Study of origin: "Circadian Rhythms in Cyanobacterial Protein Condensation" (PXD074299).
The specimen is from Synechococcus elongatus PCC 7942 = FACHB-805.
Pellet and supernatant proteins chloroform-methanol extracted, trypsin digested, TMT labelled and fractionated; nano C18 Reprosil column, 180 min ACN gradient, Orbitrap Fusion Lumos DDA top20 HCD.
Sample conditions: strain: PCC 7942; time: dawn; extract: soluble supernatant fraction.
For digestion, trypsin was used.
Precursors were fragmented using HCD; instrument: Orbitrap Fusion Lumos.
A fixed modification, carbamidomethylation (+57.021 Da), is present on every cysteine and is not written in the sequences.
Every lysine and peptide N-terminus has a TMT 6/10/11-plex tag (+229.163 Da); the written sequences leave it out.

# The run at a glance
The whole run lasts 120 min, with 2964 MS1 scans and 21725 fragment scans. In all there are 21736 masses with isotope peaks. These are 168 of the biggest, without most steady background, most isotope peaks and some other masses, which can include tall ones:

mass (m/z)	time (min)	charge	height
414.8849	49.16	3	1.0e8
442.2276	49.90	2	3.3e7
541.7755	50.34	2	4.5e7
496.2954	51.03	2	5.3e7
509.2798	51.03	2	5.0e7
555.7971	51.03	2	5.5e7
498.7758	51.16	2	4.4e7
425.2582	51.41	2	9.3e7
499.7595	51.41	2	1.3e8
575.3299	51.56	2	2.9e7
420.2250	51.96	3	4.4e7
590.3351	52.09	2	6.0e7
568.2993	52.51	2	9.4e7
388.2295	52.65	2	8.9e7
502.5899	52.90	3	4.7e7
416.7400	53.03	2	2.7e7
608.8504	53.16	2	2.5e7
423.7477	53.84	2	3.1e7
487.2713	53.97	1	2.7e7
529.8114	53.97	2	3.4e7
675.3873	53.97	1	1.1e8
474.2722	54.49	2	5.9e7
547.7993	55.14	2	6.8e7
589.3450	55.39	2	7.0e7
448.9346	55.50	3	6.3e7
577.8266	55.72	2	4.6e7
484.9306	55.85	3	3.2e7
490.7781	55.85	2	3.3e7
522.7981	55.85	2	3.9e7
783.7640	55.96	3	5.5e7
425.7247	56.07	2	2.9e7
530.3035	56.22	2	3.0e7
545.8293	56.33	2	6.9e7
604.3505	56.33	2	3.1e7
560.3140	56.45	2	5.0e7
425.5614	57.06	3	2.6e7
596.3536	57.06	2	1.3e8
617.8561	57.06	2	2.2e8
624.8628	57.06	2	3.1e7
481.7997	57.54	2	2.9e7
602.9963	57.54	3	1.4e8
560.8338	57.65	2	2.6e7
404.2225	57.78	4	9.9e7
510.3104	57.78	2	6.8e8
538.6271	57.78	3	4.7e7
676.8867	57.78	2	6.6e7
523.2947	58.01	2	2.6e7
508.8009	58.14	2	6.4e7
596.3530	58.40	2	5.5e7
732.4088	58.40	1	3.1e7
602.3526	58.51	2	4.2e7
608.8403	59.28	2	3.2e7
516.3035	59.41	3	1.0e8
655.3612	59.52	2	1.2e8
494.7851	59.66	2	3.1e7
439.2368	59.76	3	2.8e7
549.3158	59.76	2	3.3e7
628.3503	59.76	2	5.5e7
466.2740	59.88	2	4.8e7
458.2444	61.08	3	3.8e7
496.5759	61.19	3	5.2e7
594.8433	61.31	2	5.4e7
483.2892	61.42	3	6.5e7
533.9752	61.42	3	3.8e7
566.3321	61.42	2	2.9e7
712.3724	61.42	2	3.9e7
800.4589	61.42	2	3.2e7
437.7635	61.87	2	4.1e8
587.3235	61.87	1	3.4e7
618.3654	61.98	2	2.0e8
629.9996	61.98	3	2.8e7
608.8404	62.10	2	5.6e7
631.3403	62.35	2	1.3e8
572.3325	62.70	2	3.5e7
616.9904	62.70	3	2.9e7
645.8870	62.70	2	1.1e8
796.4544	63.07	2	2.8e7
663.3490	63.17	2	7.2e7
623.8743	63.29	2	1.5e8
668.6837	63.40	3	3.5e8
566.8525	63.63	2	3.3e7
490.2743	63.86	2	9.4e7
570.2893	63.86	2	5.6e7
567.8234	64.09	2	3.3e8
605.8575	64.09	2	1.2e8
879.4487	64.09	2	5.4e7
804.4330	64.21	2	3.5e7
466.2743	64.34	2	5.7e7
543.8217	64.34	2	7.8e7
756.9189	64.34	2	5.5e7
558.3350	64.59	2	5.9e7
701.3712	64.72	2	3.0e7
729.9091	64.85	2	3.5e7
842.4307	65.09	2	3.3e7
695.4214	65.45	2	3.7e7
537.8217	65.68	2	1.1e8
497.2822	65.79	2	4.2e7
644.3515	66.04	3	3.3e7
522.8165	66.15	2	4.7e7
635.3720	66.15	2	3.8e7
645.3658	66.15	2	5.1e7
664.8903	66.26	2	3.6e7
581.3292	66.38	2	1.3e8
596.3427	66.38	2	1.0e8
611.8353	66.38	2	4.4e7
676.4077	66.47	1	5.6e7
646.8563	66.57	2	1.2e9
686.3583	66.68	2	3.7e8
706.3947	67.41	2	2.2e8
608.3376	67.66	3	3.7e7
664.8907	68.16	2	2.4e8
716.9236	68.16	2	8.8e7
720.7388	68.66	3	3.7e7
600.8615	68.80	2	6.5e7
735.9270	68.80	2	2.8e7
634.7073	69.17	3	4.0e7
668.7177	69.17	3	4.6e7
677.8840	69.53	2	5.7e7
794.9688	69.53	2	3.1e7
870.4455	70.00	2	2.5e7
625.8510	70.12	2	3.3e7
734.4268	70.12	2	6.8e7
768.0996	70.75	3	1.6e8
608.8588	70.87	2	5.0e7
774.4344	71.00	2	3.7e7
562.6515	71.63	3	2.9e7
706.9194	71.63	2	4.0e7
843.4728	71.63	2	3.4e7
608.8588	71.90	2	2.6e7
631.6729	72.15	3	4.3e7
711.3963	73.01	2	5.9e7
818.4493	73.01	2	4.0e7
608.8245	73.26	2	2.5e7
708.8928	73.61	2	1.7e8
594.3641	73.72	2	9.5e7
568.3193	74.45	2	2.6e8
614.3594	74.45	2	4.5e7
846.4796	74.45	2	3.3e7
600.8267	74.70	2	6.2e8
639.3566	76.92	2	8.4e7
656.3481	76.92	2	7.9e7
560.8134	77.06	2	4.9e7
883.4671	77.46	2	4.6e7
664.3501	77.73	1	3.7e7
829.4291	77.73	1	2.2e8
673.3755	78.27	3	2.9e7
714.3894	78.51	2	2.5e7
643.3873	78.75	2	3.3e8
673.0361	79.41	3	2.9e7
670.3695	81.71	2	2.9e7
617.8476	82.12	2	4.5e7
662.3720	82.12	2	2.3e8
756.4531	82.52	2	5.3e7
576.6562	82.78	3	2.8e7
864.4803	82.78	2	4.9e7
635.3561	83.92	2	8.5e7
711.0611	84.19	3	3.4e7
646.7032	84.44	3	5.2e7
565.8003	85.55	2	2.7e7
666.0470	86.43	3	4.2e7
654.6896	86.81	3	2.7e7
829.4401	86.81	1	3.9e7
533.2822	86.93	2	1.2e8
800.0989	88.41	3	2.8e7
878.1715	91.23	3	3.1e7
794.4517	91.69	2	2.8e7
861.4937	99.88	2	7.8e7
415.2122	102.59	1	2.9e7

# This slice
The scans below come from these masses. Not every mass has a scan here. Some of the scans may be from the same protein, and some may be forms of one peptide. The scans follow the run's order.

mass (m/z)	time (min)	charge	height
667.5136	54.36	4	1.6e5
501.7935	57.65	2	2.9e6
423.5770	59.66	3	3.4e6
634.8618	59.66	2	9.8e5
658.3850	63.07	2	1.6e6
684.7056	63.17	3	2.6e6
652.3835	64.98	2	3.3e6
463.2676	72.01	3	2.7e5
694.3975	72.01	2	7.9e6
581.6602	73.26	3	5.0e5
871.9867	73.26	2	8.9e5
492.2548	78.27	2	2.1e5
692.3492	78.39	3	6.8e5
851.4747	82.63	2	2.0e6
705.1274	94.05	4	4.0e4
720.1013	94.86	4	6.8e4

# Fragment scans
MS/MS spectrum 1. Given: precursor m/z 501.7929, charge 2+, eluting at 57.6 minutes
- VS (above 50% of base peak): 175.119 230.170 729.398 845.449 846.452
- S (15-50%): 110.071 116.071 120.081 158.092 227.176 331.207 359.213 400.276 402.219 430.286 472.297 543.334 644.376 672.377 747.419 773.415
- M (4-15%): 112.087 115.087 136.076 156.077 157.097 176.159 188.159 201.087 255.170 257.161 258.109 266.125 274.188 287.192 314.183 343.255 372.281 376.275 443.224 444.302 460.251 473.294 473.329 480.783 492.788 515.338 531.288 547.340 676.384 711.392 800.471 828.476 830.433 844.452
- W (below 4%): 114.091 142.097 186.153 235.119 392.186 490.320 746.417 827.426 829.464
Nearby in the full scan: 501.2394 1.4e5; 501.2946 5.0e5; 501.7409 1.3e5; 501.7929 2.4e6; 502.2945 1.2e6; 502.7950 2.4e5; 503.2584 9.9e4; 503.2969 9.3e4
Fragment annotation: 175.119 (y1 +R), 274.188 (y2 +V), 331.207 (y3 +G), 460.251 (y4 +E), 531.288 (y5 +A), 644.376 (y6 +L), 359.213 (b1 +E), 472.297 (b2 +L), 543.334 (b3 +A), 672.377 (b4 +E), 729.398 (b5 +G), 158.092 (y1-NH3), 257.161 (y2-NH3), 314.183 (y3-NH3), 443.224 (y4-NH3), 711.392 (b5-H2O), 444.302 (a2), 515.338 (a3), 492.788 (precursor-H2O^2+), 157.097 (int GV), 201.087 (int AE), 258.109 (int AEG), 112.087 (imm. R-NH3), 230.170 (whole tag), 473.294 (b2 13C)
ID: ELAEGVR
Assignment confidence: near certain

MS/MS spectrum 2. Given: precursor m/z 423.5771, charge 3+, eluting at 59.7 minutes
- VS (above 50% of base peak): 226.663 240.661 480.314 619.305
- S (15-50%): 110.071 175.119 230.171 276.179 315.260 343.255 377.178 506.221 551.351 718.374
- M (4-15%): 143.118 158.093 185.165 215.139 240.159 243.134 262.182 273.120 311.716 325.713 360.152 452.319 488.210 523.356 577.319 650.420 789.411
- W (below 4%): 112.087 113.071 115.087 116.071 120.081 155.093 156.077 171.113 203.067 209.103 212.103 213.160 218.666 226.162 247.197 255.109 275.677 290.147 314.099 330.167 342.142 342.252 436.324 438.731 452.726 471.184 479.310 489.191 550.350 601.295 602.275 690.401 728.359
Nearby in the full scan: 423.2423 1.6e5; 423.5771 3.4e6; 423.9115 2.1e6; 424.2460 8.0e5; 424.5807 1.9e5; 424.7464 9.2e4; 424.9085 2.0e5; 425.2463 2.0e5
Fragment annotation: 175.119 (y1 +R), 290.147 (y2 +D), 377.178 (y3 +S), 506.221 (y4 +E), 619.305 (y5 +L), 718.374 (y6 +V), 789.411 (y7 +A), 343.255 (b1 +I), 480.314 (b2 +H), 240.661 (b2^2+), 551.351 (b3 +A), 276.179 (b3^2+), 650.420 (b4 +V), 325.713 (b4^2+), 158.093 (y1-NH3), 273.120 (y2-NH3), 360.152 (y3-NH3), 488.210 (y4-H2O), 489.191 (y4-NH3), 601.295 (y5-H2O), 602.275 (y5-NH3), 315.260 (a1), 452.319 (a2), 523.356 (a3), 143.118 (int AV-CO), 171.113 (int AV), 185.165 (int VL-CO), 203.067 (int SD), 209.103 (int HA), 213.160 (int VL), 215.139 (int LE-CO), 243.134 (int LE), 330.167 (int LES), 110.071 (imm. H), 112.087 (imm. R-NH3), 230.171 (whole tag)
ID: IHAVLESDR
Assignment confidence: near certain

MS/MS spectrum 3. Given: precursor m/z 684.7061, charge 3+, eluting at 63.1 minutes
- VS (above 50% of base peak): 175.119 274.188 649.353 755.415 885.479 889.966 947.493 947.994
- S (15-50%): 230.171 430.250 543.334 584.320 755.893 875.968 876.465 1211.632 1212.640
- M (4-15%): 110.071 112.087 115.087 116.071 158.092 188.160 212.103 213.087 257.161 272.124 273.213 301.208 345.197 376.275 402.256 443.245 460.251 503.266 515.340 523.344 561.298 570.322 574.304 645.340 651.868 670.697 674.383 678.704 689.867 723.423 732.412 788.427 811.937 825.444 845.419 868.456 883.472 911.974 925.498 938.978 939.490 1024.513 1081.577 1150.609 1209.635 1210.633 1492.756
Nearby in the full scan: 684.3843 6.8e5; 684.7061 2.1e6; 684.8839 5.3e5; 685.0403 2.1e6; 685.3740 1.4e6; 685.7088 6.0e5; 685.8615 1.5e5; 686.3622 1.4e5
Fragment annotation: 175.119 (y1 +R), 274.188 (y2 +V), 460.251 (y4 +GE), 561.298 (y5 +T), 674.383 (y6 +L), 788.427 (y7 +N), 885.479 (y8 +P), 443.245 (y8^2+), 649.353 (y13^2+), 811.937 (y16^2+ +LPD), 301.208 (b1 +A), 430.250 (b2 +E), 543.334 (b3 +L), 755.415 (b5 +PD), 883.472 (b7 +AG), 584.320 (b10^2+ +AGR), 689.867 (b12^2+ +PN), 825.444 (b15^2+ +LTG), 889.966 (b16^2+ +E), 158.092 (y1-NH3), 257.161 (y2-NH3), 868.456 (y8-NH3), 1081.577 (y10-NH3), 1209.635 (y12-NH3), 1492.756 (y15-NH3), 1150.609 (b10-NH3), 273.213 (a1), 402.256 (a2), 515.340 (a3), 678.704 (precursor-H2O^3+), 212.103 (int PN), 213.087 (int PD), 112.087 (imm. R-NH3), 230.171 (whole tag), 1210.633 (y12-NH3 13C)
ID: AELPDAGAGRPNLTGEVR
Assignment confidence: near certain
Likely also present: DASAAAEFK (2+, m/z 684.38): 376.275 (y1), 503.266 (b3), 523.344 (y2), 574.304 (b4), 645.340 (b5), 723.423 (y4), 845.419 (b7)

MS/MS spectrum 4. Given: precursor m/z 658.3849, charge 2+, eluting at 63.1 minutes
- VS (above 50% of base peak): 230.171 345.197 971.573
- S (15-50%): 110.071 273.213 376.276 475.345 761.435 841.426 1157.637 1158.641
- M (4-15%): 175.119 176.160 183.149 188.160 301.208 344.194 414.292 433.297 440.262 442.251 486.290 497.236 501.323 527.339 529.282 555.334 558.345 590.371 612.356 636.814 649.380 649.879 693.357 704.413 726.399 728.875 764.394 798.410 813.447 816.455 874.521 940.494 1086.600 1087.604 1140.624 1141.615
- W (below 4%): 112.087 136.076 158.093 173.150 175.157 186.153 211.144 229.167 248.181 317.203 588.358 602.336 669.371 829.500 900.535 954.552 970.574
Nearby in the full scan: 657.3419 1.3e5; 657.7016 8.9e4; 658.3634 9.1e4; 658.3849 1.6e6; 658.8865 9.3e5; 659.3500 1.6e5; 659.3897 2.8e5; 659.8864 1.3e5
Fragment annotation: 376.276 (y1 +K), 475.345 (y2 +V), 590.371 (y3 +D), 704.413 (y4 +N), 761.435 (y5 +G), 874.521 (y6 +L), 971.573 (y7 +P), 486.290 (y7^2+), 345.197 (b1 +D), 442.251 (b2 +P), 555.334 (b3 +L), 612.356 (b4 +G), 726.399 (b5 +N), 841.426 (b6 +D), 940.494 (b7 +V), 344.194 (y4-NH3^2+), 954.552 (y7-NH3), 317.203 (a1), 527.339 (a3), 649.380 (precursor-H2O^2+), 649.879 (precursor-NH3^2+), 183.149 (int PL-CO), 211.144 (int PL), 497.236 (int PLGND), 230.171 (whole tag)
ID: DPLGNDVK
Assignment confidence: near certain

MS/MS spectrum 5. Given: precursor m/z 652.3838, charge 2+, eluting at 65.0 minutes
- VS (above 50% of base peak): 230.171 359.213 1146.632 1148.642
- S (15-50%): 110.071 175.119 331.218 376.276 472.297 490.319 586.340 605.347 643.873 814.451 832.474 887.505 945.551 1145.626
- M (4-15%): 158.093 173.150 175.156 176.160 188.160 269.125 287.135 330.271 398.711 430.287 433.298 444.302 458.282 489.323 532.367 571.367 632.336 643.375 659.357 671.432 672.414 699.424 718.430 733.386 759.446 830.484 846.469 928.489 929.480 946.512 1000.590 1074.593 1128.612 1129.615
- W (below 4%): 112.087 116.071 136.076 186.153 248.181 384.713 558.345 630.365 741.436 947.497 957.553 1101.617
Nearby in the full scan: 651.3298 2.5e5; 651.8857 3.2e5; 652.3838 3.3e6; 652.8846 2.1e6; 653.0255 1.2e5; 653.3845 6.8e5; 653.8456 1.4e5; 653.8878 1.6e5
Fragment annotation: 376.276 (y1 +K), 490.319 (y2 +N), 605.347 (y3 +D), 718.430 (y4 +L), 832.474 (y5 +N), 945.551 (y6 +L), 359.213 (b1 +E), 472.297 (b2 +L), 586.340 (b3 +N), 699.424 (b4 +L), 814.451 (b5 +D), 928.489 (b6 +N), 331.218 (a1), 444.302 (a2), 558.345 (a3), 671.432 (a4), 643.375 (precursor-H2O^2+), 643.873 (precursor-NH3^2+), 230.171 (whole tag), 929.480 (b6 13C)
ID: ELNLDNK
Assignment confidence: near certain
Likely also present: EVLTSAGLER (2+, m/z 652.37): 175.119 (y1), 458.282 (b2), 571.367 (b3), 632.336 (y6), 672.414 (b4), 733.386 (y7), 759.446 (b5), 830.484 (b6), 846.469 (y8), 887.505 (b7), 1000.590 (b8)

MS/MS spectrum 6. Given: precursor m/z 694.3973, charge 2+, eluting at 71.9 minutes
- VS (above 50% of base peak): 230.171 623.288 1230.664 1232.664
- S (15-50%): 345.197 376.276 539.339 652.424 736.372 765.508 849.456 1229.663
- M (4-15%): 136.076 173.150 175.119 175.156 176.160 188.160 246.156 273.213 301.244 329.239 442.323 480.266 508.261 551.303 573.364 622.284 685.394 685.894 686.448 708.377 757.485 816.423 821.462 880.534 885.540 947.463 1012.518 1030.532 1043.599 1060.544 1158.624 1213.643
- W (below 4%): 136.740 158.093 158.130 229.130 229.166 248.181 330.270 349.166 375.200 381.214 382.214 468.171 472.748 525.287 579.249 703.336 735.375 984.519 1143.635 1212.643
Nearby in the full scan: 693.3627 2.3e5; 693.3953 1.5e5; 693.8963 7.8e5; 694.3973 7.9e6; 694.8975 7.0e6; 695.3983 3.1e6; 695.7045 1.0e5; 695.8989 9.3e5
Fragment annotation: 376.276 (y1 +K), 539.339 (y2 +Y), 652.424 (y3 +I), 765.508 (y4 +I), 880.534 (y5 +D), 1043.599 (y6 +Y), 345.197 (b1 +D), 508.261 (b2 +Y), 623.288 (b3 +D), 736.372 (b4 +I), 849.456 (b5 +I), 1012.518 (b6 +Y), 480.266 (a2), 708.377 (a4), 821.462 (a5), 984.519 (a6), 685.394 (precursor-H2O^2+), 136.076 (imm. Y), 230.171 (whole tag), 685.894 (precursor-H2O^2+ 13C)
ID: DYDIIYK
Assignment confidence: near certain
Likely also present: VIMLAQEEAR (2+, m/z 694.89): 175.119 (y1), 246.156 (y2), 375.200 (y3), 442.323 (b2), 573.364 (b3), 686.448 (b4), 703.336 (y6), 757.485 (b5), 816.423 (y7), 885.540 (b6), 947.463 (y8), 1060.544 (y9), 1143.635 (b8)

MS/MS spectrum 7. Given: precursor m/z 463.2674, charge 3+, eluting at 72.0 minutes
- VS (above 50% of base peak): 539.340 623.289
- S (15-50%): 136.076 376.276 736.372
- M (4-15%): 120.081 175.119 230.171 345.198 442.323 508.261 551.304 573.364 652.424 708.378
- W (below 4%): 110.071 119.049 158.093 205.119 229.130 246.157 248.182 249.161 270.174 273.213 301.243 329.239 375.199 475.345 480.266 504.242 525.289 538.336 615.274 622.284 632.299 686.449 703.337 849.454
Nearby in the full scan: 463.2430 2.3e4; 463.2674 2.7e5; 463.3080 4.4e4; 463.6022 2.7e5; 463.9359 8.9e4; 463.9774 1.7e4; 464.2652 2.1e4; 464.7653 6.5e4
Same neutral mass as scan 6, at another charge and at about the same time. The peaks in common include scan 6's b1, b2, b3, b4, b5, y1, y2 and y3.
Fragment annotation: 376.276 (y1 +K), 539.340 (y2 +Y), 270.174 (y2^2+), 652.424 (y3 +I), 345.198 (b1 +D), 508.261 (b2 +Y), 623.289 (b3 +D), 736.372 (b4 +I), 849.454 (b5 +I), 480.266 (a2), 708.378 (a4), 136.076 (imm. Y), 230.171 (whole tag)
ID: DYDIIYK
Assignment confidence: near certain

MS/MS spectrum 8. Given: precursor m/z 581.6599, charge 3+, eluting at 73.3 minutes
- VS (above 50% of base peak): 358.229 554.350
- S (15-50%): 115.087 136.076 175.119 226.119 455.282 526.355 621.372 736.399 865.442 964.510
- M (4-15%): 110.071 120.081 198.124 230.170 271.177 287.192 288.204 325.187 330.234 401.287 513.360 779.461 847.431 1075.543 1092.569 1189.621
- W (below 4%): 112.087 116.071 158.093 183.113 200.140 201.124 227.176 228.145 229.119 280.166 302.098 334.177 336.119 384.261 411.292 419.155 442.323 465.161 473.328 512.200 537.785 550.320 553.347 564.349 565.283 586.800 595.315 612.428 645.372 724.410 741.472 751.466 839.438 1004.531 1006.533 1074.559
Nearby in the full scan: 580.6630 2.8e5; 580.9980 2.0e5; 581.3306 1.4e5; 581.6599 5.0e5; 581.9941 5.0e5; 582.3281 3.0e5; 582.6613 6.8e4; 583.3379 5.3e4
Fragment annotation: 175.119 (y1 +R), 288.204 (y2 +L), 401.287 (y3 +L), 564.349 (y4 +Y), 621.372 (y5 +G), 736.399 (y6 +N(deam)), 865.442 (y7 +E), 964.510 (y8 +V), 1092.569 (y9 +Q), 1189.621 (y10 +P), 595.315 (y10^2+), 287.192 (b1 +G), 358.229 (b2 +A), 455.282 (b3 +P), 554.350 (b4 +V), 779.461 (b6 +PQ), 158.093 (y1-NH3), 271.177 (y2-NH3), 384.261 (y3-NH3), 847.431 (y7-H2O), 1074.559 (y9-H2O), 1075.543 (y9-NH3), 537.785 (y9-H2O^2+), 586.800 (y10-NH3^2+), 330.234 (a2), 526.355 (a4), 751.466 (a6), 198.124 (int PQ-CO), 201.124 (int VE-CO), 226.119 (int PQ), 227.176 (int LL), 229.119 (int VE), 302.098 (int EN(deam)G), 325.187 (int VPQ), 334.177 (int GYL), 336.119 (int N(deam)GY), 465.161 (int EN(deam)GY), 112.087 (imm. R-NH3), 136.076 (imm. Y), 230.170 (whole tag)
ID: GAPVPQVEN(deam)GYLLR
Assignment confidence: near certain

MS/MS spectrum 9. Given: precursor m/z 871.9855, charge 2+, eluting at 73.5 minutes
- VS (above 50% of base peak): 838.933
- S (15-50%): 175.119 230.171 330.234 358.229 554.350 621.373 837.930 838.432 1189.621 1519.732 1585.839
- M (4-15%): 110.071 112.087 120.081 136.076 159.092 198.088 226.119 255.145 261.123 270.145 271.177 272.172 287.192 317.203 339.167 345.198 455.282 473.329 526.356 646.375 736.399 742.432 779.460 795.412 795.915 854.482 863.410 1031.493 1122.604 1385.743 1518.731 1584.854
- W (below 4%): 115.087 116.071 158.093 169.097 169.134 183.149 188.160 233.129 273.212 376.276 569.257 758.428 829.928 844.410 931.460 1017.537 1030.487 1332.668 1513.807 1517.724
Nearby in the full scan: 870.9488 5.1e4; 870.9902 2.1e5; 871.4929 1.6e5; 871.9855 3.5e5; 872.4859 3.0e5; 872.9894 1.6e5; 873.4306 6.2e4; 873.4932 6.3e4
The same neutral mass as scan 8, at another charge and at about the same time. Shared peaks include scan 8's b2, b3, b4, b6, y1, y5, y6 and y10.
Fragment annotation: 175.119 (y1 +R), 621.373 (y5), 736.399 (y6 +N(deam)), 1189.621 (y10), 1385.743 (y12 +PV), 287.192 (b1 +G), 358.229 (b2 +A), 455.282 (b3 +P), 554.350 (b4 +V), 779.460 (b6 +PQ), 1122.604 (b9 +VEN(deam)), 158.093 (y1-NH3), 271.177 (y2-NH3), 330.234 (a2), 526.356 (a4), 569.257 (int PQVEN(deam)), 112.087 (imm. R-NH3), 136.076 (imm. Y), 230.171 (whole tag)
ID: GAPVPQVEN(deam)GYLLR
Assignment confidence: near certain

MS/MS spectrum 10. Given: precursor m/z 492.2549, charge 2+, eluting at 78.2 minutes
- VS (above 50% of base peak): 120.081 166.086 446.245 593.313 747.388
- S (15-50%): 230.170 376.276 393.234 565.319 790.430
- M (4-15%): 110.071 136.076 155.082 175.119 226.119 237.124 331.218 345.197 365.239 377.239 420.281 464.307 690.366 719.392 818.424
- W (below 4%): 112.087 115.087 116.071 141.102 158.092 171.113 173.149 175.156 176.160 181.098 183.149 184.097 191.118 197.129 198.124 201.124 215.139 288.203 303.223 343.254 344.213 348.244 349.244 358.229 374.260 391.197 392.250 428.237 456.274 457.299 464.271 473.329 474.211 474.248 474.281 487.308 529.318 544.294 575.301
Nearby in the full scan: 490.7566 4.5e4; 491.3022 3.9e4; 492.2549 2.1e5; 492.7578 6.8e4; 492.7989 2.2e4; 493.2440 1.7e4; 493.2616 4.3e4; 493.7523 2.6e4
Fragment annotation: 166.086 (y1 +F), 237.124 (y2 +A), 391.197 (y4 +PG), 331.218 (b1 +T), 446.245 (b2 +D), 593.313 (b3 +F), 690.366 (b4 +P), 747.388 (b5 +G), 818.424 (b6 +A), 428.237 (b2-H2O), 575.301 (b3-H2O), 303.223 (a1), 565.319 (a3), 719.392 (a5), 790.430 (a6), 155.082 (int PG), 226.119 (int PGA), 120.081 (imm. F), 230.170 (whole tag)
ID: TDFPGAF
Assignment confidence: near certain

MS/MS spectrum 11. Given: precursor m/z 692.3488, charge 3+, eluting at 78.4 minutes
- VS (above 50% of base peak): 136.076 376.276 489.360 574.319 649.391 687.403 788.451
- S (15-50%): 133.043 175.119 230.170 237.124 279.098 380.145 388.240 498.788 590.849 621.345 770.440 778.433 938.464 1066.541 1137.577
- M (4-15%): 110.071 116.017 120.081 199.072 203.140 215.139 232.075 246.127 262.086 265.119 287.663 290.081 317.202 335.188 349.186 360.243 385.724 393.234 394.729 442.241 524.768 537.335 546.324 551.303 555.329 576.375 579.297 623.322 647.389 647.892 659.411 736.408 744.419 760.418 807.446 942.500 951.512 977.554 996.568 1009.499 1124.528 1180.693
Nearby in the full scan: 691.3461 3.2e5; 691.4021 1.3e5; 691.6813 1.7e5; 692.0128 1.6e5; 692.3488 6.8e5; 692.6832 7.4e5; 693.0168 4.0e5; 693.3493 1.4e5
Fragment annotation: 376.276 (y1 +K), 489.360 (y2 +L), 649.391 (y3 +C), 778.433 (y4 +E), 938.464 (y5 +C), 1009.499 (y6 +A), 1124.528 (y7 +D), 317.202 (b1 +S), 388.240 (b2 +A), 574.319 (b3 +W), 687.403 (b4 +L), 788.451 (b5 +T), 951.512 (b6 +Y), 1066.541 (b7 +D), 1137.577 (b8 +A), 760.418 (y4-H2O), 770.440 (b5-H2O), 360.243 (a2), 546.324 (a3), 659.411 (a4), 215.139 (int LT), 232.075 (int AC), 237.124 (int TY-CO), 262.086 (int CE-CO), 265.119 (int TY), 279.098 (int YD), 290.081 (int CE), 380.145 (int TYD), 133.043 (imm. C(cam)), 136.076 (imm. Y), 230.170 (whole tag)
ID: SAWLTYDACECLK
Assignment confidence: near certain

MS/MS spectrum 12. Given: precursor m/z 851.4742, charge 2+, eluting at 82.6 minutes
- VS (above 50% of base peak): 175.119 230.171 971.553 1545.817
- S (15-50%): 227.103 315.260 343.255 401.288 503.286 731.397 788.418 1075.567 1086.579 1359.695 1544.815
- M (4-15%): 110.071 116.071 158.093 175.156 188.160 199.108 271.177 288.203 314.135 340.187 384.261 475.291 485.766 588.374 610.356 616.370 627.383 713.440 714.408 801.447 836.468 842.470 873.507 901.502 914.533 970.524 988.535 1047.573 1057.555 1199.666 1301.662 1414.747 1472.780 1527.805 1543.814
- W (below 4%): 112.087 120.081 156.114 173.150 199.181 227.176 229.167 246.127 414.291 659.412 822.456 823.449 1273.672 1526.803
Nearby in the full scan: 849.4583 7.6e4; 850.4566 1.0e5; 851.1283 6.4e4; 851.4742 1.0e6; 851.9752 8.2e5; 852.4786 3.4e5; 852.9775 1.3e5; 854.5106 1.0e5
Fragment annotation: 175.119 (y1 +R), 288.203 (y2 +L), 401.288 (y3 +L), 627.383 (y5 +PE), 801.447 (y7 +SS), 914.533 (y8 +L), 971.553 (y9 +G), 1086.579 (y10 +D), 1199.666 (y11 +L), 1359.695 (y12 +C), 343.255 (b1 +I), 503.286 (b2 +C), 616.370 (b3 +L), 731.397 (b4 +D), 788.418 (b5 +G), 901.502 (b6 +L), 988.535 (b7 +S), 1075.567 (b8 +S), 1301.662 (b10 +PE), 1414.747 (b11 +L), 158.093 (y1-NH3), 271.177 (y2-NH3), 384.261 (y3-NH3), 610.356 (y5-NH3), 970.524 (b7-H2O), 1057.555 (b8-H2O), 315.260 (a1), 475.291 (a2), 588.374 (a3), 873.507 (a6), 1047.573 (a8), 1273.672 (a10), 842.470 (precursor-H2O^2+), 199.108 (int PE-CO), 199.181 (int LL-CO), 227.103 (int PE), 227.176 (int LL), 314.135 (int SPE), 340.187 (int PEL), 112.087 (imm. R-NH3), 230.171 (whole tag)
ID: ICLDGLSSPELLR
Assignment confidence: near certain

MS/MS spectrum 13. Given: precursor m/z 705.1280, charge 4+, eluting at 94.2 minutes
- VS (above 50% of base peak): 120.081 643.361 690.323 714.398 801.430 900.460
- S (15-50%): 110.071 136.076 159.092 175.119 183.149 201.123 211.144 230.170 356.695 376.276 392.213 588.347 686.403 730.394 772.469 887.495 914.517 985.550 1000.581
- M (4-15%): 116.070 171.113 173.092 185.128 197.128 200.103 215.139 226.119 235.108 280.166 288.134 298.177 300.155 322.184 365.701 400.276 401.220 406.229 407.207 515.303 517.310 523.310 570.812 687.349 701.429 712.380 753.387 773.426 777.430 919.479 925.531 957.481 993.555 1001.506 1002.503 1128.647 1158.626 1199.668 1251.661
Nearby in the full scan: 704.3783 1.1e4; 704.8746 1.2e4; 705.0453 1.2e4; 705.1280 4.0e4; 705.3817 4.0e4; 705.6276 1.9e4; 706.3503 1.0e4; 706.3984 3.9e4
Fragment annotation: 175.119 (y1 +R), 407.207 (y3 +MT), 690.323 (y6 +PAD), 900.460 (y8 +PL), 1001.506 (y9 +T), 400.276 (b2 +AV), 643.361 (b5 +EGG), 714.398 (b6 +A), 1158.626 (b10), 288.134 (y5-H2O^2+), 993.555 (b9-H2O), 686.403 (a6), 226.119 (int GAP), 280.166 (int PIS-H2O), 298.177 (int PIS), 120.081 (imm. F), 159.092 (imm. W), 230.170 (whole tag), 1002.503 (y9 13C)
ID: AVEGGAPISFVATWTVTPLPADMTR at M+1
Assignment confidence: very likely

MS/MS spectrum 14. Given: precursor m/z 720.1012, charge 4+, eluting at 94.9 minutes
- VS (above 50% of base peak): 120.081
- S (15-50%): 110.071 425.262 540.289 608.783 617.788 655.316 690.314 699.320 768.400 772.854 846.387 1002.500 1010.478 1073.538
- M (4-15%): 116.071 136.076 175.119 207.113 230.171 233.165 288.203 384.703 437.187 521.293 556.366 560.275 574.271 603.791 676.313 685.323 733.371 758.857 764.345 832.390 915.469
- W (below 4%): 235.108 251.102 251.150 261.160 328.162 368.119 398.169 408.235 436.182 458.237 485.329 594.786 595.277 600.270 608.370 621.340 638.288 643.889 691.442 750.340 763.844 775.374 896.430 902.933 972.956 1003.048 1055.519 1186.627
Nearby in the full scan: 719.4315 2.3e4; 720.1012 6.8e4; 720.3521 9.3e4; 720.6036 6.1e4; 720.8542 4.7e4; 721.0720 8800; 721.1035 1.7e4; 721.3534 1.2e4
Fragment annotation: 175.119 (y1 +R), 288.203 (y2 +L), 425.262 (y3 +H), 540.289 (y4 +D), 655.316 (y5 +D), 328.162 (y5^2+), 768.400 (y6 +I), 384.703 (y6^2+), 915.469 (y7 +F), 458.237 (y7^2+), 1002.500 (y8 +S), 1073.538 (y9 +A), 1186.627 (y10 +I), 521.293 (b2 +YQ), 733.371 (b4 +PD), 896.430 (b5 +Y), 1010.478 (b6 +N), 574.271 (b7^2+ +H), 617.788 (b8^2+ +S), 699.320 (b9^2+ +Y), 772.854 (b10^2+ +F), 846.387 (b11^2+ +F), 902.933 (b12^2+ +I), 408.235 (y3-NH3), 638.288 (y5-NH3), 608.783 (b8-H2O^2+), 690.314 (b9-H2O^2+), 763.844 (b10-H2O^2+), 764.345 (b10-NH3^2+), 972.956 (b14-H2O^2+), 207.113 (int SF-CO), 233.165 (int FI-CO), 235.108 (int SF), 251.102 (int SY), 251.150 (int HL), 261.160 (int FI), 368.119 (int DDH), 398.169 (int SYF), 110.071 (imm. H), 120.081 (imm. F), 136.076 (imm. Y), 230.171 (whole tag)
ID: YQPDYNHSYFFIASFIDDHLR
Assignment confidence: near certain

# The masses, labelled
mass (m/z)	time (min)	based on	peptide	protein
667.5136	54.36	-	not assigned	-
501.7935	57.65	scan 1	ELAEGVR	Transcriptional regulator (Q31MJ1)
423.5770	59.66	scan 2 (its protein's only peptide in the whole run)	IHAVLESDR	Uncharacterized protein (Q31MC0) (rests on one peptide)
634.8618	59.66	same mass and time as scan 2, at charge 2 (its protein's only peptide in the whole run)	IHAVLESDR	Uncharacterized protein (Q31MC0) (rests on one peptide)
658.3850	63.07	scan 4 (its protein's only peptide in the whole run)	DPLGNDVK	Chlorophyll synthase (Q31LF5) (rests on one peptide)
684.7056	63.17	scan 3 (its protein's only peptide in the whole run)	AELPDAGAGRPNLTGEVR	DUF2231 domain-containing protein (Q31RT7) (rests on one peptide)
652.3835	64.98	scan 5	ELNLDNK	infB
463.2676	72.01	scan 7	DYDIIYK	infB
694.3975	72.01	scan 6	DYDIIYK	infB
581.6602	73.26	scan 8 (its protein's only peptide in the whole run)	GAPVPQVEN(deam)GYLLR	Metallo-beta-lactamase domain-containing protein (Q31Q32) (rests on one peptide)
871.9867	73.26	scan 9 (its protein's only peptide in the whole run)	GAPVPQVEN(deam)GYLLR	Metallo-beta-lactamase domain-containing protein (Q31Q32) (rests on one peptide)
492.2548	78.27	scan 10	TDFPGAF	Uncharacterized protein (Q31PX7)
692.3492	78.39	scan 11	SAWLTYDACECLK	S-formylglutathione hydrolase (Q31R29)
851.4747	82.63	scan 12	ICLDGLSSPELLR	Probable anion transporting ATPase (Q31LF4)
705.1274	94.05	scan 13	AVEGGAPISFVATWTVTPLPADMTR at M+1	Uncharacterized protein (Q31PX7)
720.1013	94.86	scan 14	YQPDYNHSYFFIASFIDDHLR	S-formylglutathione hydrolase (Q31R29)

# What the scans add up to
- Scans 5, 6 and 7: 2 peptides of Translation initiation factor IF-2 (infB, Q31LL9). These scans cover residues 14-20 and 907-913 of its 1030 residues.
- Scans 10 and 13: 2 peptides of Uncharacterized protein (Synpcc7942_0862, Q31PX7). These scans cover residues 47-71 and 110-116 of its 125 residues.
- Scans 11 and 14: 2 peptides of S-formylglutathione hydrolase (Synpcc7942_0458, Q31R29). These scans cover residues 195-207 and 250-270 of its 278 residues.